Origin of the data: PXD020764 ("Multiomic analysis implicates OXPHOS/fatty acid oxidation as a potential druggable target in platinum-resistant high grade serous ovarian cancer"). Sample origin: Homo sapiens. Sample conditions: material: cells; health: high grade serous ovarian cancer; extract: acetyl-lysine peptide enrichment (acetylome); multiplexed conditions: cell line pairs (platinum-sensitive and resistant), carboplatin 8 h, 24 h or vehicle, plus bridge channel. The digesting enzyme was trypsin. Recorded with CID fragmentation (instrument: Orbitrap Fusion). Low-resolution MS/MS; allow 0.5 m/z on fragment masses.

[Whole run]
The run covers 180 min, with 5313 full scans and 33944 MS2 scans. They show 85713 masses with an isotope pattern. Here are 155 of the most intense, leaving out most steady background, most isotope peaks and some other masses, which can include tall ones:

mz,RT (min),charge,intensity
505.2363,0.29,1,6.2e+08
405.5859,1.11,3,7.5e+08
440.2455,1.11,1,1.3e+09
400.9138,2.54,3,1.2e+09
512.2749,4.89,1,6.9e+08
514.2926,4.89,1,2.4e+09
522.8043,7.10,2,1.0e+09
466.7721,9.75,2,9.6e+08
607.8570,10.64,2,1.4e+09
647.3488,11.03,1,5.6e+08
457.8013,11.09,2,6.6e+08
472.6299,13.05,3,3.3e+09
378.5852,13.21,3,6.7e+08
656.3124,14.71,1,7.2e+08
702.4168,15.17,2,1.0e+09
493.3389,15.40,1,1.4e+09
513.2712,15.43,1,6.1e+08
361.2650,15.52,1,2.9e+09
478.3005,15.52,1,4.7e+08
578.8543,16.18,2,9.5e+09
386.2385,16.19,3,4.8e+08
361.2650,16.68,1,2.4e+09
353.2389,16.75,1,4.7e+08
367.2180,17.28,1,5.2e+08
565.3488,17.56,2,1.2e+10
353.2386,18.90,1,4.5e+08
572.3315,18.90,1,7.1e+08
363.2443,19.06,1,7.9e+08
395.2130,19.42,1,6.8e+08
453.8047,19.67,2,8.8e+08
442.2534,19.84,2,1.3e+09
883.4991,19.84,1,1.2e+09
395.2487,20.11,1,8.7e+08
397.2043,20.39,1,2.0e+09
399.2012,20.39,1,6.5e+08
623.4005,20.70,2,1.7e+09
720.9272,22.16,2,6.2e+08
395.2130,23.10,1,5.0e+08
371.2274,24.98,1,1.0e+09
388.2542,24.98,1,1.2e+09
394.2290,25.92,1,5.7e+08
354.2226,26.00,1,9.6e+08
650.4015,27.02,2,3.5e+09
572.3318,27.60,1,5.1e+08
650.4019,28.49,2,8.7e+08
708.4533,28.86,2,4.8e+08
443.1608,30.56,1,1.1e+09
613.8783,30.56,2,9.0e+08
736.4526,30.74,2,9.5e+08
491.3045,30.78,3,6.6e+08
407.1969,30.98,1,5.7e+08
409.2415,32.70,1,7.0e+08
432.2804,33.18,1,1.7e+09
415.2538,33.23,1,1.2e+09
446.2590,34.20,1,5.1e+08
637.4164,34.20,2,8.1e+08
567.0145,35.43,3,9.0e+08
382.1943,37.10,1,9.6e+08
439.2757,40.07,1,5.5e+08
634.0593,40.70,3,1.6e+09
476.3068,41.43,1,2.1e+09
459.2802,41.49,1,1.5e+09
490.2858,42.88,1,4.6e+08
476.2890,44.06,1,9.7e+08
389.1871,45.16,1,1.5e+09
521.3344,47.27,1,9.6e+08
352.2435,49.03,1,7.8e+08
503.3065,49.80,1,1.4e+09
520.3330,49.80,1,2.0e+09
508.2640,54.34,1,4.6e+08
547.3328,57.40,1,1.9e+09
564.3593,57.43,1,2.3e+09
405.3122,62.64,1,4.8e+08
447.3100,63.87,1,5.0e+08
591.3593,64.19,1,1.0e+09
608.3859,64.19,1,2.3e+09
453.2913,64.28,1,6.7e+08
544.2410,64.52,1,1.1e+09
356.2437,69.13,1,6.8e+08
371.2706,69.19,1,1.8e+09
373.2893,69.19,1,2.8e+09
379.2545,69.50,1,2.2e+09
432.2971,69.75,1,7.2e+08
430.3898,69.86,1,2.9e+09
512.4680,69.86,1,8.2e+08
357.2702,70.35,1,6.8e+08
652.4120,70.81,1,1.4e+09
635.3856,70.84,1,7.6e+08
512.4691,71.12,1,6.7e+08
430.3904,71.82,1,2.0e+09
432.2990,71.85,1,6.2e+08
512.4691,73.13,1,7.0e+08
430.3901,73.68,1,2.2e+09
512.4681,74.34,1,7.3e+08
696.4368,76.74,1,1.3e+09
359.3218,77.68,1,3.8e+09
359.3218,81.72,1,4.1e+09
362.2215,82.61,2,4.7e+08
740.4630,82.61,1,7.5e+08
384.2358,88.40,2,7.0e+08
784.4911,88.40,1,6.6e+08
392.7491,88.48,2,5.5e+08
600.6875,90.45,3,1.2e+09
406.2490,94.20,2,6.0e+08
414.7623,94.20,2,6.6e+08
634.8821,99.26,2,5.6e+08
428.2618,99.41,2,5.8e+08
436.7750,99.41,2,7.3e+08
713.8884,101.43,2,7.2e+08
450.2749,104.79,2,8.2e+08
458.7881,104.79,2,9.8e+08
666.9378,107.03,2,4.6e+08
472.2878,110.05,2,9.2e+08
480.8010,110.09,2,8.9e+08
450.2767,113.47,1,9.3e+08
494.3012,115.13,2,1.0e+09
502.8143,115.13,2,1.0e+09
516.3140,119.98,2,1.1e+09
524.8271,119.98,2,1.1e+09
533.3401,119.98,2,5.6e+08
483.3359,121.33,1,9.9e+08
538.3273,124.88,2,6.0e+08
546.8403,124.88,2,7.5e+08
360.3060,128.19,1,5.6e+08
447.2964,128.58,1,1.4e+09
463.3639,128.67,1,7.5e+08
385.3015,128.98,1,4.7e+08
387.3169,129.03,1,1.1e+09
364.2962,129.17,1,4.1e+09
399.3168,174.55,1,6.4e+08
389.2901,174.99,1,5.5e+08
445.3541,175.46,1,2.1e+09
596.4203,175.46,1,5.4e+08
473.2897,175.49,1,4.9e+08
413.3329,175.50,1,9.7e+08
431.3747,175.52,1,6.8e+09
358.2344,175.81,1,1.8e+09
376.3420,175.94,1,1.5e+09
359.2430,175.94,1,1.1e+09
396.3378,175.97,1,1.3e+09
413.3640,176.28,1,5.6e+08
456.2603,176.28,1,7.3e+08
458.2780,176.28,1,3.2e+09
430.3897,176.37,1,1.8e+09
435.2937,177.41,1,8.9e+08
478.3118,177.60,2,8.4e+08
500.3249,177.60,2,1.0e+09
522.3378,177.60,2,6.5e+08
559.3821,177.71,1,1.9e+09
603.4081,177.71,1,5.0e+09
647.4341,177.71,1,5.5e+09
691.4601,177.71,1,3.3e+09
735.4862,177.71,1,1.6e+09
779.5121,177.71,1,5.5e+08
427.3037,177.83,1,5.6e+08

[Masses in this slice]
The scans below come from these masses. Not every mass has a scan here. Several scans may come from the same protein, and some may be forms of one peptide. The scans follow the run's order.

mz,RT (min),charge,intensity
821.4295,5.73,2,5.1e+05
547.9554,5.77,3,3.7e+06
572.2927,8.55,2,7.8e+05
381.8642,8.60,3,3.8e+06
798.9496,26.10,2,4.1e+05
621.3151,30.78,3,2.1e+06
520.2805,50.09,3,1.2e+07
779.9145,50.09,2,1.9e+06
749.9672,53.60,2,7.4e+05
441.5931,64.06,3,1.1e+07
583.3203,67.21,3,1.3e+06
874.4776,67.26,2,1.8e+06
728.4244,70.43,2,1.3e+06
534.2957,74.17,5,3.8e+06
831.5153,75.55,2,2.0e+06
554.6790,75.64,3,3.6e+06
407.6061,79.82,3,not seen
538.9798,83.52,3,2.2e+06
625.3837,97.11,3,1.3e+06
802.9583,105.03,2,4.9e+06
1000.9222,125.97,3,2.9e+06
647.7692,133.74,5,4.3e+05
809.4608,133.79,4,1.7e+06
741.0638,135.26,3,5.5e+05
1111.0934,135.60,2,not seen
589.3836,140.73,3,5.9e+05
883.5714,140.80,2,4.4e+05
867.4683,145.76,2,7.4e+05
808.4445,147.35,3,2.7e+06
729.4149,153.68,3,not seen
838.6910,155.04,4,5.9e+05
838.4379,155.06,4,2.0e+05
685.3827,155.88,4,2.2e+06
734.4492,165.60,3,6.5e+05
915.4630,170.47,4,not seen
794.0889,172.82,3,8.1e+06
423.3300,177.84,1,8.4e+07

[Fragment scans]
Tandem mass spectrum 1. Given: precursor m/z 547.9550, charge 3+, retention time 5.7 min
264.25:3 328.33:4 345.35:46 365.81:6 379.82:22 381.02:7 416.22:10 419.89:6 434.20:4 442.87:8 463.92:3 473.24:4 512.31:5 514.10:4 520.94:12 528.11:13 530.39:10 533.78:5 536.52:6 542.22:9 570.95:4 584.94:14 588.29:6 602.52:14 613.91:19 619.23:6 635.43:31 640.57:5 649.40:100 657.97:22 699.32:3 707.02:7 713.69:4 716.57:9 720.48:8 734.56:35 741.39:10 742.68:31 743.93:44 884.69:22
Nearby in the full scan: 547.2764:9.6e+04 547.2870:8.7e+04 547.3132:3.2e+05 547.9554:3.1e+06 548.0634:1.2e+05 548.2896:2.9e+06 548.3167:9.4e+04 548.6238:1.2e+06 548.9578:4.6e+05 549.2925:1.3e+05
Marked peaks: y2 at 345.35 | y5 at 716.57 | y7 at 884.69 | y7++ at 442.87 | y8++ at 520.94 | y10++ at 613.91 | b4 at 602.52 | b5++ at 379.82 | b7++ at 463.92 | b8++ at 528.11 | b9++ at 584.94 | b10++ at 649.40 | b11++ at 734.56 | y2-NH3 at 328.33 | b10-H2O++ at 640.57 | prec-H2O+++ at 542.22
Call: (tmt)-GEGERPAQNEK(ac)R [99%]
Source protein: Heterogeneous nuclear ribonucleoprotein M (HNRNPM, P52272)

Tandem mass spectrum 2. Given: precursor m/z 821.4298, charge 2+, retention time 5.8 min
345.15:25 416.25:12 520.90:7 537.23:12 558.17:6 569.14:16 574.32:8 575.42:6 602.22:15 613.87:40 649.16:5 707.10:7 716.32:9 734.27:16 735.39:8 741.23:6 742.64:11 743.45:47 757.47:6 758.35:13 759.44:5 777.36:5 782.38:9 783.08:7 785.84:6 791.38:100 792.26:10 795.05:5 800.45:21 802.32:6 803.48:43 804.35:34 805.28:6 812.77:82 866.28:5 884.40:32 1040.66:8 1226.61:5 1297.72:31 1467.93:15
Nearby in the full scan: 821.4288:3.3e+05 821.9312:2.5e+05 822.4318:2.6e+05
The same neutral mass as scan 1, in a different charge state and at about the same time. The peaks in common include that scan's b4, b11++, y2, y5, y7, y8++ and y10++.
Marked peaks: y2 at 345.15 | y5 at 716.32 | y7 at 884.40 | y8 at 1040.66 | y8++ at 520.90 | y10 at 1226.61 | y10++ at 613.87 | b2 at 416.25 | b4 at 602.22 | b5 at 758.35 | b10 at 1297.72 | b11++ at 734.27 | y7-H2O at 866.28 | b5-NH3 at 741.23 | a4 at 574.32 | prec-H2O++ at 812.77 | b5 M+1 at 759.44
Call: (tmt)-GEGERPAQNEK(ac)R [99%]
Source protein: Heterogeneous nuclear ribonucleoprotein M (HNRNPM, P52272)

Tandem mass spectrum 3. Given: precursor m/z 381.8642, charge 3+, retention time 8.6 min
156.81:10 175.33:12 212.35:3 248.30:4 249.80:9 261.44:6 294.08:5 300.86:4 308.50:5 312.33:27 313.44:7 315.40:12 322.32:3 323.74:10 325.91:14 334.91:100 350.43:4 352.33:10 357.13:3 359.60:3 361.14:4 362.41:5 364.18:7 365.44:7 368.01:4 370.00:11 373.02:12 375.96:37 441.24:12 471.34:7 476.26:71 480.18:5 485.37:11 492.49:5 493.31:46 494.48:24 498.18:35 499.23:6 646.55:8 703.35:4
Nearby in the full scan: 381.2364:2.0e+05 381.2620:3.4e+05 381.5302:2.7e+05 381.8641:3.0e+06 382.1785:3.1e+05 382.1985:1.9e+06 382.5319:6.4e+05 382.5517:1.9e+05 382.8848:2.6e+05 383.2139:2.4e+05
Marked peaks: y1 at 175.33 | y2 at 312.33 | y2++ at 156.81 | y3 at 441.24 | y4 at 498.18 | y4++ at 249.80 | y5++ at 334.91 | b1 at 361.14 | b2 at 476.26 | b3 at 646.55 | b3++ at 323.74 | b4 at 703.35 | b4++ at 352.33 | b6++ at 485.37 | y5-H2O++ at 325.91 | prec-H2O+++ at 375.96 | y4 M+1 at 499.23
Call: (tmt)-MDK(ac)GEHR [99%]
Source protein: RNA-binding protein EWS (EWSR1, Q01844)

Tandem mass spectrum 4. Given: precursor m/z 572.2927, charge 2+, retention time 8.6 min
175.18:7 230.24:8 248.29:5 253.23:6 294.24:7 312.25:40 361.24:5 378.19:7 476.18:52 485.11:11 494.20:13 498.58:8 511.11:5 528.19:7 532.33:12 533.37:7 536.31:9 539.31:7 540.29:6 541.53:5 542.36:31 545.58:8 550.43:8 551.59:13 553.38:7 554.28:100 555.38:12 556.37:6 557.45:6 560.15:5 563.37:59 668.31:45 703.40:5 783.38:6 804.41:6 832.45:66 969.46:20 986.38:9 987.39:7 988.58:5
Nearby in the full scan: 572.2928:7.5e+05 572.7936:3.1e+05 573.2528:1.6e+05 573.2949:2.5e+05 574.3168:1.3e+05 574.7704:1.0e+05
Same neutral mass as scan 3, in a different charge state and at about the same time. Shared peaks include that scan's b1, b2, b4, y1 and y2.
Marked peaks: y1 at 175.18 | y2 at 312.25 | y5 at 668.31 | y6 at 783.38 | b1 at 361.24 | b2 at 476.18 | b4 at 703.40 | b5 at 832.45 | b6 at 969.46 | y2-H2O at 294.24 | a5 at 804.41 | prec-H2O++ at 563.37
Call: (tmt)-MDK(ac)GEHR [99%]
Source protein: RNA-binding protein EWS (EWSR1, Q01844)

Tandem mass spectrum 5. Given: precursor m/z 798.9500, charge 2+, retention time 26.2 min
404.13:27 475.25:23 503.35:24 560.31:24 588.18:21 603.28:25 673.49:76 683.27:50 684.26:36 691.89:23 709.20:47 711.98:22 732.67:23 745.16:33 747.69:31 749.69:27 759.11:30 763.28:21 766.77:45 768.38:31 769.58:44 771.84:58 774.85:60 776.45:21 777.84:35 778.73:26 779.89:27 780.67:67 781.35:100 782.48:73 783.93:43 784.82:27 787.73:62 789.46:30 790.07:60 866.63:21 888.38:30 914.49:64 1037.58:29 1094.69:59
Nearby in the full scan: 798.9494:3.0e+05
Marked peaks: y6 at 683.27 | y9 at 1037.58 | y10 at 1094.69 | b2 at 404.13 | b3 at 503.35 | b4 at 560.31 | b7 at 914.49 | b12++ at 711.98 | a3 at 475.25 | prec-H2O++ at 790.07
Call: (tmt)-SSVGPSK(ac)PVSQPR [90%]
Source protein: Spindlin-1 (SPIN1, Q9Y657)

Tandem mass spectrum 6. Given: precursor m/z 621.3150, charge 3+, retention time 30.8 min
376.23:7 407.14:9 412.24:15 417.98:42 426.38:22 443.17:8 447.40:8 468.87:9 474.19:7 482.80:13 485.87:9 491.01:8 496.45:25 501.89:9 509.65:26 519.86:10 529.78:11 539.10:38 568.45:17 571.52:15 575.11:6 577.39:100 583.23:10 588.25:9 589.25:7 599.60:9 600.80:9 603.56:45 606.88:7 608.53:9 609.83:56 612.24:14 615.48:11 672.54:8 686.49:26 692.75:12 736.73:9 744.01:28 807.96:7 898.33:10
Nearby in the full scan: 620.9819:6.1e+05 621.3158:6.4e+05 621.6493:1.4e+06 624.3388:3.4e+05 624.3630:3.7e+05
Marked peaks: y3 at 376.23 | y4 at 491.01 | y8 at 898.33 | y10++ at 575.11 | b5++ at 426.38 | b6++ at 482.80 | b8++ at 568.45 | b11++ at 744.01 | b12++ at 807.96 | b12+++ at 539.10 | b13+++ at 577.39 | y4-NH3 at 474.19 | b10++ or a4 at 686.49 | prec-H2O+++ at 615.48
Call: (tmt)-NIK(ac)SHLGNVHDQDN [95%]
Source protein: PEST proteolytic signal-containing nuclear protein (PCNP, Q8WW12)

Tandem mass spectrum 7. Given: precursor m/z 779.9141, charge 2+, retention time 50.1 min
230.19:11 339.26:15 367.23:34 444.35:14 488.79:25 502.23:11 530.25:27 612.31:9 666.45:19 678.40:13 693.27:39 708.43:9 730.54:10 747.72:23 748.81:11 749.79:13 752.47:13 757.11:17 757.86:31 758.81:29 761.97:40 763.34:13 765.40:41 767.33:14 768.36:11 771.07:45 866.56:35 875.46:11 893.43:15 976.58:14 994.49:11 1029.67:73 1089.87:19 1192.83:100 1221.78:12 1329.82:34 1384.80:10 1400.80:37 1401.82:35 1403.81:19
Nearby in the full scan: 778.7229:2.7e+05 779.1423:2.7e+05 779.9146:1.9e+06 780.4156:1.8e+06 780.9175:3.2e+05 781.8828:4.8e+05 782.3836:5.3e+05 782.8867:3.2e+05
Marked peaks: y5 at 666.45 | y7 at 866.56 | y8 at 1029.67 | y9 at 1192.83 | b1 at 367.23 | b2 at 530.25 | b3 at 693.27 | b5 at 893.43 | b6 at 994.49 | b8 at 1221.78 | b9 at 1384.80 | b5-H2O at 875.46 | b6-H2O at 976.58 | a1 at 339.26 | a2 at 502.23 | a4 at 752.47 | prec-H2O++ at 771.07
Call: (tmt)-HYYSITINYR [99%]
Source protein: 26S proteasome non-ATPase regulatory subunit 14 (PSMD14, O00487)

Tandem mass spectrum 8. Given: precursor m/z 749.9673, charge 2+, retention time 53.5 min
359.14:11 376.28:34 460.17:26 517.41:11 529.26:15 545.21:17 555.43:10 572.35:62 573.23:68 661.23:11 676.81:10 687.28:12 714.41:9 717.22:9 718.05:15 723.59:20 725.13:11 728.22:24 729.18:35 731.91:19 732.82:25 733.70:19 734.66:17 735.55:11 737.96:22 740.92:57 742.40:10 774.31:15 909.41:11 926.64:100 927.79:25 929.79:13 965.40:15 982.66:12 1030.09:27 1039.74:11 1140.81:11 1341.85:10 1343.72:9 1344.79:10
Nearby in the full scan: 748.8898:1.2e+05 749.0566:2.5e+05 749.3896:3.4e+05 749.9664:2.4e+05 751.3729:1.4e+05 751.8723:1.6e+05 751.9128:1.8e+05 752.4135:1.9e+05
Marked peaks: y1 at 376.28 | y3 at 572.35 | y4 at 742.40 | y6 at 926.64 | y7 at 1039.74 | y8 at 1140.81 | b1 at 359.14 | b2 at 460.17 | b3 at 573.23 | a3 at 545.21 | b3-H2O or y3-NH3 at 555.43 | b6-H2O or y6-NH3 at 909.41 | prec-H2O++ at 740.92 | y6 M+1 at 927.79
Call: (tmt)-ETLPSK(ac)PVK(tmt) [99%]
Source protein: Cyclin-dependent kinase 12 (CDK12, Q9NYV4)

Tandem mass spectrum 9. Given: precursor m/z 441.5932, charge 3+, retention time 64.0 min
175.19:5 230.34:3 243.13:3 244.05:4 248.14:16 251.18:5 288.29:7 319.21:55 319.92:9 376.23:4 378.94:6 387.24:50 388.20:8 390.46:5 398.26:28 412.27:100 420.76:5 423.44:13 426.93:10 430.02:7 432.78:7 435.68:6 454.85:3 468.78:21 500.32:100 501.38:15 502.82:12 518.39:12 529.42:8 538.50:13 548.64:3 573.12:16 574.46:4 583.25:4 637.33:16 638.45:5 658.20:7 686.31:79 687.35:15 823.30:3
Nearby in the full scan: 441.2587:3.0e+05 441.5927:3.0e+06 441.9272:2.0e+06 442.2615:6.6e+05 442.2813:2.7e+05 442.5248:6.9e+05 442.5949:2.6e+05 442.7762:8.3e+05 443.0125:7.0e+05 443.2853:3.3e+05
Marked peaks: y1 at 175.19 | y2 at 288.29 | y5 at 637.33 | y5++ at 319.21 | y6++ at 376.23 | y7++ at 432.78 | b5 at 686.31 | b8++ at 518.39 | prec-H2O+++ at 435.68 | y5 M+1 at 638.45 | b5 M+1 at 687.35
Call: (tmt)-GTALNYVSLR [75%]
Source protein: Lanosterol synthase (LSS, P48449), if the peptide is right

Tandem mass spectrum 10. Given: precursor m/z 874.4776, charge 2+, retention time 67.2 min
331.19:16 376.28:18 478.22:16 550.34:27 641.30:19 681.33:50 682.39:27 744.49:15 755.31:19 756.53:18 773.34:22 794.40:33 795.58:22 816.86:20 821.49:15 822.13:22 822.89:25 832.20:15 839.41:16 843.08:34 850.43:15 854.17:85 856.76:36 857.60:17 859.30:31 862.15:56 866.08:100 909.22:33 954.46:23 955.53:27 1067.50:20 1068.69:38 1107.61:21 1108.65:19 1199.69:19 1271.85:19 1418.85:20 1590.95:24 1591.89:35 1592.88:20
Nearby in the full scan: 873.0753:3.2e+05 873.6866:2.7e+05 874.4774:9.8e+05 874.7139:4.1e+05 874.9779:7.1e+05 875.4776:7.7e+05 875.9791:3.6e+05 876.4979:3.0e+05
Marked peaks: y1 at 376.28 | y3 at 550.34 | y4 at 681.33 | y5 at 794.40 | y8 at 1107.61 | b1 at 331.19 | b2 at 478.22 | b3 at 641.30 | b4 at 755.31 | b6 at 954.46 | b7 at 1067.50 | y4 M+1 at 682.39 | y5 M+1 at 795.58
Call: (tmt)-TFYNQAIMSSK(tmt) [99%]
Source protein: Methylcrotonoyl-CoA carboxylase beta chain, mitochondrial (MCCC2, Q9HCC0)

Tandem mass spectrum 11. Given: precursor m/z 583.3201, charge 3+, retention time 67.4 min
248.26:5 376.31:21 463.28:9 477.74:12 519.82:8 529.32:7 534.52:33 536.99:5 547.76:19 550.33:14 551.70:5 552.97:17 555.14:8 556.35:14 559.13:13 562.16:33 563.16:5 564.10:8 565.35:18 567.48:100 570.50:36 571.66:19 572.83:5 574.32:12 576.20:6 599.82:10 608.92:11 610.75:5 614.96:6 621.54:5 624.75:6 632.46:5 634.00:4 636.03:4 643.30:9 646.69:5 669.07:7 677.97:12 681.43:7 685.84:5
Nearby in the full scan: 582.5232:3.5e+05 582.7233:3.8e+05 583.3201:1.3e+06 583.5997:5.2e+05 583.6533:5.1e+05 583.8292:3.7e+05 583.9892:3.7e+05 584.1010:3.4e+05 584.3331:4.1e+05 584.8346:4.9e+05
The same neutral mass as scan 10, at another charge and at about the same time. Recurring here: that scan's y1, y3 and y4.
Marked peaks: y1 at 376.31 | y2 at 463.28 | y3 at 550.33 | y4 at 681.43 | y9++ at 636.03 | b6++ at 477.74 | b7++ at 534.52 | b8++ at 599.82 | b9++ at 643.30 | b10-H2O++ at 677.97
Call: (tmt)-TFYNQAIMSSK(tmt) [90%]
Source protein: Methylcrotonoyl-CoA carboxylase beta chain, mitochondrial (MCCC2, Q9HCC0)

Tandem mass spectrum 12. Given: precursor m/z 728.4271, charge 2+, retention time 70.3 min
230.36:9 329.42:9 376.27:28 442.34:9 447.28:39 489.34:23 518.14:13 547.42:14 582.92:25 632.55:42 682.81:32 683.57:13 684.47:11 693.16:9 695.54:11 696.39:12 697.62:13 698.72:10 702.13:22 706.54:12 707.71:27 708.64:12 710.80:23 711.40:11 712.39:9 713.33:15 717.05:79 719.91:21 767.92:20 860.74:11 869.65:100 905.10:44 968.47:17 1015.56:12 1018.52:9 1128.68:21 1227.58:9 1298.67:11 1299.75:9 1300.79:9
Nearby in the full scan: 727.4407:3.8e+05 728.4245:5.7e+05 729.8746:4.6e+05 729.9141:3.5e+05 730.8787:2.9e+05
Marked peaks: b1 at 329.42 | b2 at 442.34 | b8-H2O++ at 632.55
Call: (tmt)-VIIEK(ac)YYTR [40%]; (tmt)-K(tmt)SSGM(ox)DK(tmt) [5%]
More than one peptide fits the precursor and some of the fragments.
Source protein: Small ribosomal subunit protein eS17 (RPS17, P08708), if the peptide is right

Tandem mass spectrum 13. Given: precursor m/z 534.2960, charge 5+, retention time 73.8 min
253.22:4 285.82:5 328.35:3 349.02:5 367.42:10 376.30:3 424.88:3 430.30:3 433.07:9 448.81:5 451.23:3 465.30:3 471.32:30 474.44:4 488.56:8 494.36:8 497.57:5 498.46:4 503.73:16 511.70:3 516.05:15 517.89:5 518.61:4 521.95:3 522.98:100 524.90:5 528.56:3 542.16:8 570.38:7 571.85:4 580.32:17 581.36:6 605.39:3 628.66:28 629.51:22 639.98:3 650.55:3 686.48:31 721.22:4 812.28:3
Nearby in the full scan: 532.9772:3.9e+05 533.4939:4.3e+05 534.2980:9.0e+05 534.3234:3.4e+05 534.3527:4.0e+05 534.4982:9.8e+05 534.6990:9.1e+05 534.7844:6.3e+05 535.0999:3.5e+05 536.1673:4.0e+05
Marked peaks: none
Call: none found

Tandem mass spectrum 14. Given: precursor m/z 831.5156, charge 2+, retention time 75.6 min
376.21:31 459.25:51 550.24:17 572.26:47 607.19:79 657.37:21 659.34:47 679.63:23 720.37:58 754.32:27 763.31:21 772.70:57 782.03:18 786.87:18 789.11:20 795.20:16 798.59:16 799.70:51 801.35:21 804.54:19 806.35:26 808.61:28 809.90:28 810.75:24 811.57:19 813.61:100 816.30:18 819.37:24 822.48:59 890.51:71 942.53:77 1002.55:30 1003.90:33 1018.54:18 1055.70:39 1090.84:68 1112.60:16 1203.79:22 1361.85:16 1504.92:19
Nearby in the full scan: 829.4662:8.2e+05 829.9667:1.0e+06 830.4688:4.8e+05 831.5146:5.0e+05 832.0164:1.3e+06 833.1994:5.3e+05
Marked peaks: y1 at 376.21 | y3 at 550.24 | y4 at 607.19 | y5 at 720.37 | y6 at 890.51 | y7 at 1003.90 | y8 at 1090.84 | y9 at 1203.79 | y11 at 1361.85 | b3 at 459.25 | b4 at 572.26 | b5 at 659.34 | b7 at 942.53 | b8 at 1055.70 | b9 at 1112.60 | b6-H2O at 754.32 | prec-H2O++ at 822.48
Call: (tmt)-ASAISIK(ac)LGSSK(tmt) [99%]
Source protein: PEST proteolytic signal-containing nuclear protein (PCNP, Q8WW12)

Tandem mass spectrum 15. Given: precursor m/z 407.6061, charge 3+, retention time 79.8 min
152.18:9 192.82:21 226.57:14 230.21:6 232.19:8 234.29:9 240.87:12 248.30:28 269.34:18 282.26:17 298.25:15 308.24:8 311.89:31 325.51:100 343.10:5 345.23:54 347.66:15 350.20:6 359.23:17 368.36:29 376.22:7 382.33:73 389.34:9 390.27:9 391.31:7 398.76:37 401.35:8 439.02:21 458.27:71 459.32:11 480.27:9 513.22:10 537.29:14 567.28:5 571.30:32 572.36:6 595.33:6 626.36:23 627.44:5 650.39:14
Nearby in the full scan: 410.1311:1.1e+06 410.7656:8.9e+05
Marked peaks: y2 at 232.19 | y3 at 345.23 | y4 at 458.27 | y5 at 571.30 | b2 at 480.27 | b2++ at 240.87 | b3 at 537.29 | b3++ at 269.34 | b4 at 650.39 | b4++ at 325.51 | b5++ at 382.33 | b6++ at 439.02 | y4 M+1 at 459.32 | y5 M+1 at 572.36
Call: (tmt)-IHGLILLGR [99%]
Source protein: E3 ubiquitin-protein ligase HERC2 (HERC2, O95714)

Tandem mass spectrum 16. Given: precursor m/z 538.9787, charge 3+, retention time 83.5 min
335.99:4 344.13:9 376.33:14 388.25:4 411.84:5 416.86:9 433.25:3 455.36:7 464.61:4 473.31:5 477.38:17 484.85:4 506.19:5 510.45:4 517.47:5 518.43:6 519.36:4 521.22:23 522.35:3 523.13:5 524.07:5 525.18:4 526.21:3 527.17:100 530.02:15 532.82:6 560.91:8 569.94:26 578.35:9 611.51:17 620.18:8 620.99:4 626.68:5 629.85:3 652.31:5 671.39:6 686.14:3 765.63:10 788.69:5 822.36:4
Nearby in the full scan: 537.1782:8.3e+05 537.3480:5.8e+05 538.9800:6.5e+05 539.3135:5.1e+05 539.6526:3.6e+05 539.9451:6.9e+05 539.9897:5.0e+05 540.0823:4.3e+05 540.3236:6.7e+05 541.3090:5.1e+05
Marked peaks: y1 at 376.33 | y2 at 477.38 | y3 at 578.35 | b4 at 652.31 | b5 at 765.63 | b9++ at 569.94 | y6-H2O++ at 416.86 | b9-H2O++ at 560.91
Call: (tmt)-FGFAIGSQTTK(tmt) [99%]
Source protein: PEST proteolytic signal-containing nuclear protein (PCNP, Q8WW12)

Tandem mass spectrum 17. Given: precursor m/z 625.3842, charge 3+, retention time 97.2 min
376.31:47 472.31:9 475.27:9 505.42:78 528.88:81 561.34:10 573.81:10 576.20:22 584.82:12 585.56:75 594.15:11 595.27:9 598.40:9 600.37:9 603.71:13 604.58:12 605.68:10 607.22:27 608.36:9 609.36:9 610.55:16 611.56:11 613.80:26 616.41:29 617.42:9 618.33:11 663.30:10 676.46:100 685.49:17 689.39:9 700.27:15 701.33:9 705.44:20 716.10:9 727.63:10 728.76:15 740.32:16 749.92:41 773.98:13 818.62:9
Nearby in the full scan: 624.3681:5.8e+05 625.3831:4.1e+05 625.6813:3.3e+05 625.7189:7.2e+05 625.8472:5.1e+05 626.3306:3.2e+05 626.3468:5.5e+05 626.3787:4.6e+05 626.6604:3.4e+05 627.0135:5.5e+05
Marked peaks: y1 at 376.31 | y2 at 505.42 | y3 at 618.33 | y4 at 705.44 | y5 at 818.62 | y8++ at 573.81 | b6++ at 472.31 | b7++ at 528.88 | b8++ at 585.56 | b11++ at 749.92 | b10-H2O++ at 676.46 | b3 or y3-H2O at 600.37 | b10++ or y10-H2O++ at 685.49
Call: (tmt)-SK(ac)LQSQLLSLEK(tmt) [99%]
Source protein: Dynamin-2 (DNM2, P50570)

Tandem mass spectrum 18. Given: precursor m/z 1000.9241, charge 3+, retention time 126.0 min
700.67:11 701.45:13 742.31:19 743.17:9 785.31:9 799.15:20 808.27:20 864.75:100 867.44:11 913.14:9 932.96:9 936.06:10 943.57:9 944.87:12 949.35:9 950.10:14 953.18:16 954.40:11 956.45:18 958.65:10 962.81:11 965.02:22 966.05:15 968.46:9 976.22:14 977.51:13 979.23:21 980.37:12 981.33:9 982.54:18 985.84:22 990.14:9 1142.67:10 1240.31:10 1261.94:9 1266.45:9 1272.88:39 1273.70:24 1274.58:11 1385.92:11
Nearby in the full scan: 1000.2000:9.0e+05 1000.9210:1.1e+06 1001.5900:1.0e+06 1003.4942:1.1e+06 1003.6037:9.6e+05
Marked peaks: y9 at 1272.88 | y10 at 1385.92 | b14++ at 808.27 | b15++ at 864.75 | b16++ at 913.14 | y9 M+1 at 1273.70
Call: (tmt)-VNVPVIGGHAGK(ac)TIIPLISQC(cam)TPK(tmt) selected as M+1 [50%]
Source protein: Malate dehydrogenase, mitochondrial (MDH2, P40926), if the peptide is right

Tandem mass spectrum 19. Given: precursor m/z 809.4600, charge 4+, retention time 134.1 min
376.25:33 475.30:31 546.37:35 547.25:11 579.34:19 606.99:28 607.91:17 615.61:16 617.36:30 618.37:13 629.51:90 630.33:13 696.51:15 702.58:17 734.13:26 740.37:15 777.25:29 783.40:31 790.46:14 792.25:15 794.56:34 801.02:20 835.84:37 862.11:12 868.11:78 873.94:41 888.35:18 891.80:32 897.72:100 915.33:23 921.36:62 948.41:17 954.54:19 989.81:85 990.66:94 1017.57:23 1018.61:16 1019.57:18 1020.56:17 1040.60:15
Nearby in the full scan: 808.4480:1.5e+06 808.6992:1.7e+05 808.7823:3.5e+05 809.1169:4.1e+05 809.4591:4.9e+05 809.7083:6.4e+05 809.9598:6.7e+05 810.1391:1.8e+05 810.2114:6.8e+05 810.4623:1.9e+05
Marked peaks: y1 at 376.25 | y2 at 475.30 | y3 at 546.37 | y4 at 617.36 | y7 at 1017.57 | y17++ at 989.81 | y21+++ at 801.02 | b7 at 1019.57 | b9++ at 629.51 | b19+++ at 740.37 | b20+++ at 783.40 | y3 M+1 at 547.25 | y4 M+1 at 618.37 | y7 M+1 at 1018.61
Call: (tmt)-LTLYDIAHTPGVAADLSHIETK(ac)AAVK(tmt) [99%]
Source protein: Malate dehydrogenase, mitochondrial (MDH2, P40926)

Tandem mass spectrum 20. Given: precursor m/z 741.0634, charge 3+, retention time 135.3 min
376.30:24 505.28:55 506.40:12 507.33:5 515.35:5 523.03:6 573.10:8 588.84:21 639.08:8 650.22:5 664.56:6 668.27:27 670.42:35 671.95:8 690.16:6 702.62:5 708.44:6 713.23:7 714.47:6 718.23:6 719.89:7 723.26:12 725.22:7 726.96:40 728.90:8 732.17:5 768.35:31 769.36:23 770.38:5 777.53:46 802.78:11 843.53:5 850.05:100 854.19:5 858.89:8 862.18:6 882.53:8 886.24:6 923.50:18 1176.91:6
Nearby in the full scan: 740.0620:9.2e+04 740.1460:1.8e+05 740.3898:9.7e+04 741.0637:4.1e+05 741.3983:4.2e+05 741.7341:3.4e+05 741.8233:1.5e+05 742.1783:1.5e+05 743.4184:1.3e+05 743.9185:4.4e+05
Marked peaks: y1 at 376.30 | y2 at 505.28 | y3 at 668.27 | y4 at 769.36 | y5 at 882.53 | b6 at 843.53 | b7++ at 515.35 | b8++ at 588.84 | b9++ at 670.42 | b10++ at 726.96 | b11++ at 777.53 | b12++ at 858.89 | b13++ at 923.50 | b11-H2O++ at 768.35 | b12-H2O++ at 850.05 | y2 M+1 at 506.40 | y4 M+1 at 770.38
Call: (tmt)-APVMNTWFYITYEK(tmt) [99%]
Source protein: Spindlin-1 (SPIN1, Q9Y657) (or a close relative)

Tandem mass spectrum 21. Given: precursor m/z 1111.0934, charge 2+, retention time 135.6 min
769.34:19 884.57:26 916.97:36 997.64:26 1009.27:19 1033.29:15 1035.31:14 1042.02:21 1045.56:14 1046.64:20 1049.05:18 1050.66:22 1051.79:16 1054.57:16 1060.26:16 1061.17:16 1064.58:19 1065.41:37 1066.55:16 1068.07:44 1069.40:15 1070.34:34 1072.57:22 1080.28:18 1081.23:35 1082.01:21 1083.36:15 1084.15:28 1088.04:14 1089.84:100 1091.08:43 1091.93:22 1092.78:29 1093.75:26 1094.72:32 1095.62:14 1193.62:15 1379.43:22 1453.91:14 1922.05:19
Marked peaks: y4 at 769.34 | y6 at 1045.56
Call: (tmt)-APVMNTWFYITYEK(tmt) [60%]
Source protein: Spindlin-1 (SPIN1, Q9Y657) (or a close relative), if the peptide is right

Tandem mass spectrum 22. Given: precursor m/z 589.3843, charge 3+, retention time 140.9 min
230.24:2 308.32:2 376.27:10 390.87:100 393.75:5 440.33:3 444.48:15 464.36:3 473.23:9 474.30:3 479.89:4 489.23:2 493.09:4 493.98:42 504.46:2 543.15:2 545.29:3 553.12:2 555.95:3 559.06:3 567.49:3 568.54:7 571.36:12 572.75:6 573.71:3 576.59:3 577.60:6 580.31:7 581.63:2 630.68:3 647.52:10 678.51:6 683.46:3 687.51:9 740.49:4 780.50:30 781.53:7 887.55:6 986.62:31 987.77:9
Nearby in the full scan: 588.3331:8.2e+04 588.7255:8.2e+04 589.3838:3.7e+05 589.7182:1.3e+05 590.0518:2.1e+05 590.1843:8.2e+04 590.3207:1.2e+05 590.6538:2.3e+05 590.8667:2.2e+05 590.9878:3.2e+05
Marked peaks: y1 at 376.27 | y2 at 473.23 | y4 at 683.46 | y5 at 780.50 | y5++ at 390.87 | y6++ at 440.33 | b6 at 887.55 | b6++ at 444.48 | b7 at 986.62 | b7++ at 493.98 | b10++ at 647.52 | y2 M+1 at 474.30 | y5 M+1 at 781.53 | b7 M+1 at 987.77
Call: (tmt)-GILGK(ac)FVPPIPK(tmt) [99%]
Source protein: Fidgetin-like protein 1 (FIGNL1, Q6PIW4)

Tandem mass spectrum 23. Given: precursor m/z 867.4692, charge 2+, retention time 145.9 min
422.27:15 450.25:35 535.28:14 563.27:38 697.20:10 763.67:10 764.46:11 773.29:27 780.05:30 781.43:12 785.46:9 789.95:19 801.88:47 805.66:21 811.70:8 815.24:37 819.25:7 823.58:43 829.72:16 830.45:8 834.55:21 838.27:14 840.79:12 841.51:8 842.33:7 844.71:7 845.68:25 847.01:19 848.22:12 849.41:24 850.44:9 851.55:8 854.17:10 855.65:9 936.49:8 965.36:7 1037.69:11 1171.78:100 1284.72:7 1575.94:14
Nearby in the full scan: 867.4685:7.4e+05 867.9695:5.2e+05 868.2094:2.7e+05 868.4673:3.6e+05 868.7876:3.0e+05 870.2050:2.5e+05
Marked peaks: y5 at 697.20 | y9 at 1171.78 | y10 at 1284.72 | b2 at 450.25 | b3 at 563.27 | b5 at 773.29 | b6 at 936.49 | b7 at 1037.69 | y6-NH3 at 781.43 | a2 at 422.27 | a3 at 535.28
Call: (tmt)-GYIPIYTPFFMR [90%]
Source protein: Serine--tRNA ligase, cytoplasmic (SARS1, P49591)

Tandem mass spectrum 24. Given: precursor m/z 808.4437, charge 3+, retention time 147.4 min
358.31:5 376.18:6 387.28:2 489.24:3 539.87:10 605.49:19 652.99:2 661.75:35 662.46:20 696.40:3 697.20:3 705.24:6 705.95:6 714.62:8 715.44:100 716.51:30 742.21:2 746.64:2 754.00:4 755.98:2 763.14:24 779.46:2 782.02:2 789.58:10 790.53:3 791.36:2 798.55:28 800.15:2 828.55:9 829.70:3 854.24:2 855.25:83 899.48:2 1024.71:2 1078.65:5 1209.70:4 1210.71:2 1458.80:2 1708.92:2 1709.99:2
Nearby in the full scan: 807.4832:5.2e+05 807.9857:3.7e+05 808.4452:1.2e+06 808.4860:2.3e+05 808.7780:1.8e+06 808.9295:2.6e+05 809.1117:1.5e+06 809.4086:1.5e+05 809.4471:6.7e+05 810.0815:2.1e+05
Marked peaks: y1 at 376.18 | y2 at 489.24 | y4 at 715.44 | y5 at 828.55 | y6 at 899.48 | b5 at 779.46 | b7 at 1078.65 | b7++ at 539.87 | b8 at 1209.70 | b8++ at 605.49 | b9++ at 661.75 | b10++ at 705.24 | b11++ at 763.14 | b12++ at 798.55 | b13 at 1708.92 | b13++ at 855.25 | b16++ at 1024.71 | b9-H2O++ at 652.99 | b10-H2O++ at 696.40 | b11-H2O++ at 754.00 | b12-H2O++ at 789.58 | y4 M+1 at 716.51 | y5 M+1 at 829.70 | b8 M+1 at 1210.71 | b13 M+1 at 1709.99
Call: (tmt)-VSSFEEK(ac)MISDAIPELK(tmt) [99%]
Source protein: Malate dehydrogenase, mitochondrial (MDH2, P40926)

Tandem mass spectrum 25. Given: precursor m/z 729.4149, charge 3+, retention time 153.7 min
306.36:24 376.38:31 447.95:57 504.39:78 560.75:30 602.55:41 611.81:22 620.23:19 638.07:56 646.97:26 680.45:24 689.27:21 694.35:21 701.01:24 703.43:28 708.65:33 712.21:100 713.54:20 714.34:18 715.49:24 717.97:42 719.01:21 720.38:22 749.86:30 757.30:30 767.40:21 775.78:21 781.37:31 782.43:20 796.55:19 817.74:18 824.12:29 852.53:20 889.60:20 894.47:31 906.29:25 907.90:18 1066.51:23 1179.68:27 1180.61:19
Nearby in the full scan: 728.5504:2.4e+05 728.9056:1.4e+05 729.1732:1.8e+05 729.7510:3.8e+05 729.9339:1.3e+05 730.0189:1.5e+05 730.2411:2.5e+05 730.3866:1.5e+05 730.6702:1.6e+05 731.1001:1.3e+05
Marked peaks: y6 at 781.37 | y9 at 1066.51 | y10 at 1179.68 | y12++ at 715.49 | b5 at 757.30 | b7++ at 504.39 | b8++ at 560.75 | b9++ at 611.81 | b11++ at 703.43 | b12++ at 767.40 | b13++ at 824.12 | b14++ at 889.60 | b9-H2O++ at 602.55 | b11-H2O++ at 694.35 | b6++ or y7++ at 447.95 | b10-H2O++ or y11-H2O++ at 638.07 | y11++ or b10++ at 646.97 | y7 or b6 at 894.47 | y6 M+1 at 782.43 | y10 M+1 at 1180.61
Call: (tmt)-QQALSHILTALQIMYAR [99%]
Source protein: E3 ubiquitin-protein ligase HERC2 (HERC2, O95714)

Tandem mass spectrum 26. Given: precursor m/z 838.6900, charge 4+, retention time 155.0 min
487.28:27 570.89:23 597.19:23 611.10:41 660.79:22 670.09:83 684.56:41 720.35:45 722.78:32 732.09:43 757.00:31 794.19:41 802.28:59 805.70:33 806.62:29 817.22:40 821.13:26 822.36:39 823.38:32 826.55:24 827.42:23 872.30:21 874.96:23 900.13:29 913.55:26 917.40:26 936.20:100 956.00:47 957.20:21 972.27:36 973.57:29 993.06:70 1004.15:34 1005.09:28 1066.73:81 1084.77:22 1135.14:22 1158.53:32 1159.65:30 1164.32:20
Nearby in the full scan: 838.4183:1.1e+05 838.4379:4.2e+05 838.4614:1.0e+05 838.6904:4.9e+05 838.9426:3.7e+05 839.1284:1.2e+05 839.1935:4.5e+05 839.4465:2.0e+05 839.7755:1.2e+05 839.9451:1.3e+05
Marked peaks: y5 at 487.28 | y9 at 972.27 | y10 at 1158.53 | y14++ at 805.70 | y20+++ at 757.00 | b6 at 913.55 | b9++ at 611.10 | b10++ at 684.56 | b15++ at 900.13 | b17++ at 1004.15 | b17+++ at 670.09 | b18+++ at 732.09 | b22+++ at 917.40 | y10 M+1 at 1159.65
Call: (tmt)-EVLTLQLGHFAGFVGAHWWNQQDAALGR selected as M+1 [55%]; (tmt)-EVLTLQLGHFAGFVGAHWWNQ(deam)QDAALGR [5%]; (tmt)-EVLTLQLGHFAGFVGAHWWNQQ(deam)DAALGR [5%]; (tmt)-EVLTLQ(deam)LGHFAGFVGAHWWNQQDAALGR [5%]
Source protein: Protein misato homolog 1 (MSTO1, Q9BUK6), if the peptide is right

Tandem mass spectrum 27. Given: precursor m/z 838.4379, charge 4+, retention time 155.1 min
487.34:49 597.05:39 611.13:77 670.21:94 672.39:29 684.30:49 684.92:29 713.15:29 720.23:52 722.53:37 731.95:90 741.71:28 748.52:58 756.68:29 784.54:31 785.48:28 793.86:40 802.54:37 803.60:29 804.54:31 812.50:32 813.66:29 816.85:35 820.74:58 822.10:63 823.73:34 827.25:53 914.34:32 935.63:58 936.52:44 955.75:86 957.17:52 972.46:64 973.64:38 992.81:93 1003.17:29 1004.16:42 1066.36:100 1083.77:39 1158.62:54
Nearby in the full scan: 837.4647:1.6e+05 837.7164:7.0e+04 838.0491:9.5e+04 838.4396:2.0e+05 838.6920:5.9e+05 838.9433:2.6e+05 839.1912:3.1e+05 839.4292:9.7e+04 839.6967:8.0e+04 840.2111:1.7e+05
Marked peaks: y5 at 487.34 | y9 at 972.46 | y10 at 1158.62 | y12++ at 741.71 | y17++ at 957.17 | y18++ at 992.81 | y19++ at 1066.36 | b4 at 672.39 | b8 at 1083.77 | b9++ at 611.13 | b11++ at 720.23 | b12++ at 748.52 | b13++ at 822.10 | b16++ at 935.63 | b17++ at 1004.16 | b18+++ at 731.95 | b23+++ at 955.75 | b25+++ at 1003.17 | y9 M+1 at 973.64
Call: (tmt)-EVLTLQLGHFAGFVGAHWWNQQDAALGR [99%]
Source protein: Protein misato homolog 1 (MSTO1, Q9BUK6)

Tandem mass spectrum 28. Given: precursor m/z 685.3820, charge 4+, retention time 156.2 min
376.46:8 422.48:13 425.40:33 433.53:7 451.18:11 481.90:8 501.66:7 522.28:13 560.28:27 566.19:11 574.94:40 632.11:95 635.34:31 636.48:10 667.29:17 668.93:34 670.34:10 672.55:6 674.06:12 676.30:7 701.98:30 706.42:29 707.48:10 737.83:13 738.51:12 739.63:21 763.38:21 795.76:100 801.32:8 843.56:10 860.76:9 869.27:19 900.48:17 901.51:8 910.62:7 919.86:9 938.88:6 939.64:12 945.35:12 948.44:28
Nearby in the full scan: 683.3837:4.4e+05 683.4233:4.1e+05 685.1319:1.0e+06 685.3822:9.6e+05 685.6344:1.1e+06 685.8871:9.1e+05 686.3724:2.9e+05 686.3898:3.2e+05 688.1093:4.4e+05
Marked peaks: y3 at 451.18 | y4 at 522.28 | y5 at 635.34 | y6 at 706.42 | y7 at 843.56 | y8 at 900.48 | y10++ at 574.94 | y13++ at 738.51 | y18+++ at 668.93 | b3++ at 425.40 | b4++ at 481.90 | b11++ at 869.27 | b15+++ at 701.98 | b17+++ at 763.38 | b12-H2O++ at 910.62 | b7++ or y11++ at 632.11 | b10++ or y14++ at 795.76 | y5 M+1 at 636.48 | y6 M+1 at 707.48 | y8 M+1 at 901.51
Call: (tmt)-K(tmt)FDLGQDVIDFTGHALALYR selected as M+1 [80%]
Source protein: Rab GDP dissociation inhibitor beta (GDI2, P50395) (or a close relative), if the peptide is right

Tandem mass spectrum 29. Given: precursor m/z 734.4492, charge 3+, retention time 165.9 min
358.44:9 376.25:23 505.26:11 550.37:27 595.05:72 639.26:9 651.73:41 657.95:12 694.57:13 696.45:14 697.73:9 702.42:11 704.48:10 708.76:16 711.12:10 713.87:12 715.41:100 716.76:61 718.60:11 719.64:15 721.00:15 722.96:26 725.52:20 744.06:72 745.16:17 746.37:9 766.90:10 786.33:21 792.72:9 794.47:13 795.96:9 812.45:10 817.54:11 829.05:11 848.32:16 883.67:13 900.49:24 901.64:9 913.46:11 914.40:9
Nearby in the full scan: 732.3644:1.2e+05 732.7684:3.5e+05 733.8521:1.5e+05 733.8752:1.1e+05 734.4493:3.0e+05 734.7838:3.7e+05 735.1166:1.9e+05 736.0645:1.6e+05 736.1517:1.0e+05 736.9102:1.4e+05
Marked peaks: y1 at 376.25 | y2 at 505.26 | y4 at 715.41 | y4++ at 358.44 | y6 at 900.49 | b5 at 725.52 | b6 at 812.45 | b10++ at 595.05 | b11++ at 651.73 | b13++ at 744.06 | b14++ at 792.72 | b16++ at 913.46 | b6-H2O at 794.47 | y5 or y13-H2O++ at 786.33 | y6 M+1 at 901.64
Call: (tmt)-LVLGLSFSAALNAPIEK(tmt) [90%]
Source protein: Methylcrotonoyl-CoA carboxylase beta chain, mitochondrial (MCCC2, Q9HCC0)

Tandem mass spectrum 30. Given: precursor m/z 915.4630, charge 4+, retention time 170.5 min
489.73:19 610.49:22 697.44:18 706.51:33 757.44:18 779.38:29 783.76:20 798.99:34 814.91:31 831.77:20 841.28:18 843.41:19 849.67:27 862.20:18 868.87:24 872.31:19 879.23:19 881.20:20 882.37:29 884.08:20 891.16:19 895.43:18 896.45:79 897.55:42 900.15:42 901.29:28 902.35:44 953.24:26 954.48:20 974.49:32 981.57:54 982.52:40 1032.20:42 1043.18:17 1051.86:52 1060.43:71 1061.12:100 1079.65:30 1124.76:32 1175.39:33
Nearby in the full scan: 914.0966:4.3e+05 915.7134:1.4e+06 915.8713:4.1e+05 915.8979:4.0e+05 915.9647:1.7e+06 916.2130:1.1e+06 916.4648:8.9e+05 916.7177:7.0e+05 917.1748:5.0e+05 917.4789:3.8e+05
Marked peaks: y11++ at 757.44 | y12++ at 814.91 | y13++ at 896.45 | y14++ at 953.24 | y15++ at 981.57 | y16++ at 1032.20 | y17++ at 1060.43 | y18++ at 1124.76 | y19++ at 1175.39 | b4 at 779.38 | b7 at 1079.65
Call: (tmt)-TWYVQATC(cam)ATQGTGLYDGLDWLSHELSK(tmt) [90%]
Source protein: ADP-ribosylation factor 5 (ARF5, P84085)

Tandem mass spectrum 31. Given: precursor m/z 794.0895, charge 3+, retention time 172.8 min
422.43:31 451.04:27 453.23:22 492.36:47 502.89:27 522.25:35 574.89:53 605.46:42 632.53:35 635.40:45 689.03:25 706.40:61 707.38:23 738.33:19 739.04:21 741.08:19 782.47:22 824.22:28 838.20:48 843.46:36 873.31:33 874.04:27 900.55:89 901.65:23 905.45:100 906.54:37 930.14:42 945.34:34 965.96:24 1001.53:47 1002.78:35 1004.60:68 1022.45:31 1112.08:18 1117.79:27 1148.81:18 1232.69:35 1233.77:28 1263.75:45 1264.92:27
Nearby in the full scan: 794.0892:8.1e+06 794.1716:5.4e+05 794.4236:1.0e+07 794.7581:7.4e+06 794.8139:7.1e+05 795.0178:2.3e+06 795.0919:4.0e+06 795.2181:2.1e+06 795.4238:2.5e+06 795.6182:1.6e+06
Marked peaks: y4 at 522.25 | y5 at 635.40 | y6 at 706.40 | y7 at 843.46 | y8 at 900.55 | y8++ at 451.04 | y9 at 1001.53 | y10++ at 574.89 | y11 at 1263.75 | y11++ at 632.53 | y12++ at 689.03 | y13++ at 738.33 | y17++ at 945.34 | b2 at 492.36 | b3 at 605.46 | b6 at 905.45 | b6++ at 453.23 | b7 at 1004.60 | b7++ at 502.89 | b9 at 1232.69 | b11++ at 741.08 | b13++ at 838.20 | b14++ at 873.31 | b15++ at 930.14 | b16++ at 965.96 | b17++ at 1022.45 | y6 M+1 at 707.38 | y8 M+1 at 901.65 | b6 M+1 at 906.54 | b9 M+1 at 1233.77 | y11 M+1 at 1264.92
Call: (tmt)-FDLGQDVIDFTGHALALYR [99%]
Source protein: Rab GDP dissociation inhibitor beta (GDI2, P50395) (or a close relative)

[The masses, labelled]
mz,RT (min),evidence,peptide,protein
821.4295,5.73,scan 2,(tmt)-GEGERPAQNEK(ac)R,HNRNPM
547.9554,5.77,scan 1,(tmt)-GEGERPAQNEK(ac)R,HNRNPM
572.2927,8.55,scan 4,(tmt)-MDK(ac)GEHR,EWSR1
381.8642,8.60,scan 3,(tmt)-MDK(ac)GEHR,EWSR1
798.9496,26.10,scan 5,(tmt)-SSVGPSK(ac)PVSQPR,SPIN1
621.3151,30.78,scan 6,(tmt)-NIK(ac)SHLGNVHDQDN,PCNP
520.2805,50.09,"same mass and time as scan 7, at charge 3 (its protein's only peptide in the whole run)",(tmt)-HYYSITINYR,PSMD14 (rests on one peptide)
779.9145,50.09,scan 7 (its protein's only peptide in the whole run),(tmt)-HYYSITINYR,PSMD14 (rests on one peptide)
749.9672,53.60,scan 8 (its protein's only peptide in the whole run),(tmt)-ETLPSK(ac)PVK(tmt),CDK12 (rests on one peptide)
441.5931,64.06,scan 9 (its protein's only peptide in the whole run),(tmt)-GTALNYVSLR (uncertain),"LSS, if the peptide is right (rests on one peptide)"
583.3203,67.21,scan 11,(tmt)-TFYNQAIMSSK(tmt),MCCC2
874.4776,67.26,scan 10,(tmt)-TFYNQAIMSSK(tmt),MCCC2
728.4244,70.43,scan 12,(tmt)-VIIEK(ac)YYTR (only a guess),"RPS17, if the peptide is right"
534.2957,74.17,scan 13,unassigned,-
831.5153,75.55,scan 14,(tmt)-ASAISIK(ac)LGSSK(tmt),PCNP
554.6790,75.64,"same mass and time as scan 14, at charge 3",(tmt)-ASAISIK(ac)LGSSK(tmt),PCNP
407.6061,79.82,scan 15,(tmt)-IHGLILLGR,HERC2
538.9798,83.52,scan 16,(tmt)-FGFAIGSQTTK(tmt),PCNP
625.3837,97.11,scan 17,(tmt)-SK(ac)LQSQLLSLEK(tmt),DNM2
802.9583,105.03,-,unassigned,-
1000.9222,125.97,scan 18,(tmt)-VNVPVIGGHAGK(ac)TIIPLISQC(cam)TPK(tmt) selected as M+1 (uncertain),"MDH2, if the peptide is right"
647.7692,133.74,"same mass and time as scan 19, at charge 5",(tmt)-LTLYDIAHTPGVAADLSHIETK(ac)AAVK(tmt),MDH2
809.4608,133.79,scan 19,(tmt)-LTLYDIAHTPGVAADLSHIETK(ac)AAVK(tmt),MDH2
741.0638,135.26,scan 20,(tmt)-APVMNTWFYITYEK(tmt),SPIN1 (or a close relative)
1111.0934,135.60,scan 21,(tmt)-APVMNTWFYITYEK(tmt) (uncertain),"SPIN1 (or a close relative), if the peptide is right"
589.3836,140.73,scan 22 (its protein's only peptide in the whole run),(tmt)-GILGK(ac)FVPPIPK(tmt),FIGNL1 (rests on one peptide)
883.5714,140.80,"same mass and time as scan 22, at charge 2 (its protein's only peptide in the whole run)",(tmt)-GILGK(ac)FVPPIPK(tmt),FIGNL1 (rests on one peptide)
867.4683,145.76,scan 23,(tmt)-GYIPIYTPFFMR,SARS1
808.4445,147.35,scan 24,(tmt)-VSSFEEK(ac)MISDAIPELK(tmt),MDH2
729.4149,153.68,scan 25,(tmt)-QQALSHILTALQIMYAR,HERC2
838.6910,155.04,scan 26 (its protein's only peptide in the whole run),(tmt)-EVLTLQLGHFAGFVGAHWWNQQDAALGR selected as M+1 (uncertain),"MSTO1, if the peptide is right (rests on one peptide)"
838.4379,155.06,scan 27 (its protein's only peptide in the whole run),(tmt)-EVLTLQLGHFAGFVGAHWWNQQDAALGR,MSTO1 (rests on one peptide)
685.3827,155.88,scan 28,(tmt)-K(tmt)FDLGQDVIDFTGHALALYR selected as M+1 (uncertain),"GDI2 (or a close relative), if the peptide is right"
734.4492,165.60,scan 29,(tmt)-LVLGLSFSAALNAPIEK(tmt),MCCC2
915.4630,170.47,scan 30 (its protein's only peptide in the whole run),(tmt)-TWYVQATC(cam)ATQGTGLYDGLDWLSHELSK(tmt),ARF5 (rests on one peptide)
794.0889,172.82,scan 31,(tmt)-FDLGQDVIDFTGHALALYR,GDI2 (or a close relative)
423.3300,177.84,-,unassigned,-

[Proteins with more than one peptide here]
- Scans 5 and 20: 2 peptides of Spindlin-1 (SPIN1, Q9Y657). These scans cover residues 38-50 and 159-172 of its 262 residues. 1 of the peptides could also come from a close relative. Scan 21 may belong here too.
- Scans 6, 14 and 16: 3 peptides of PEST proteolytic signal-containing nuclear protein (PCNP, Q8WW12). These scans cover residues 71-81, 83-94 and 165-178 of its 178 residues.
- Scans 10, 11 and 29: 2 peptides of Methylcrotonoyl-CoA carboxylase beta chain, mitochondrial (MCCC2, Q9HCC0). These scans cover residues 194-204 and 539-555 of its 563 residues.
- Scans 15 and 25: 2 peptides of E3 ubiquitin-protein ligase HERC2 (HERC2, O95714). These scans cover residues 2904-2912 and 3394-3410 of its 4834 residues.
- Scans 19 and 24: 2 peptides of Malate dehydrogenase, mitochondrial (MDH2, P40926). These scans cover residues 53-78 and 308-324 of its 338 residues. Scan 18 may belong here too.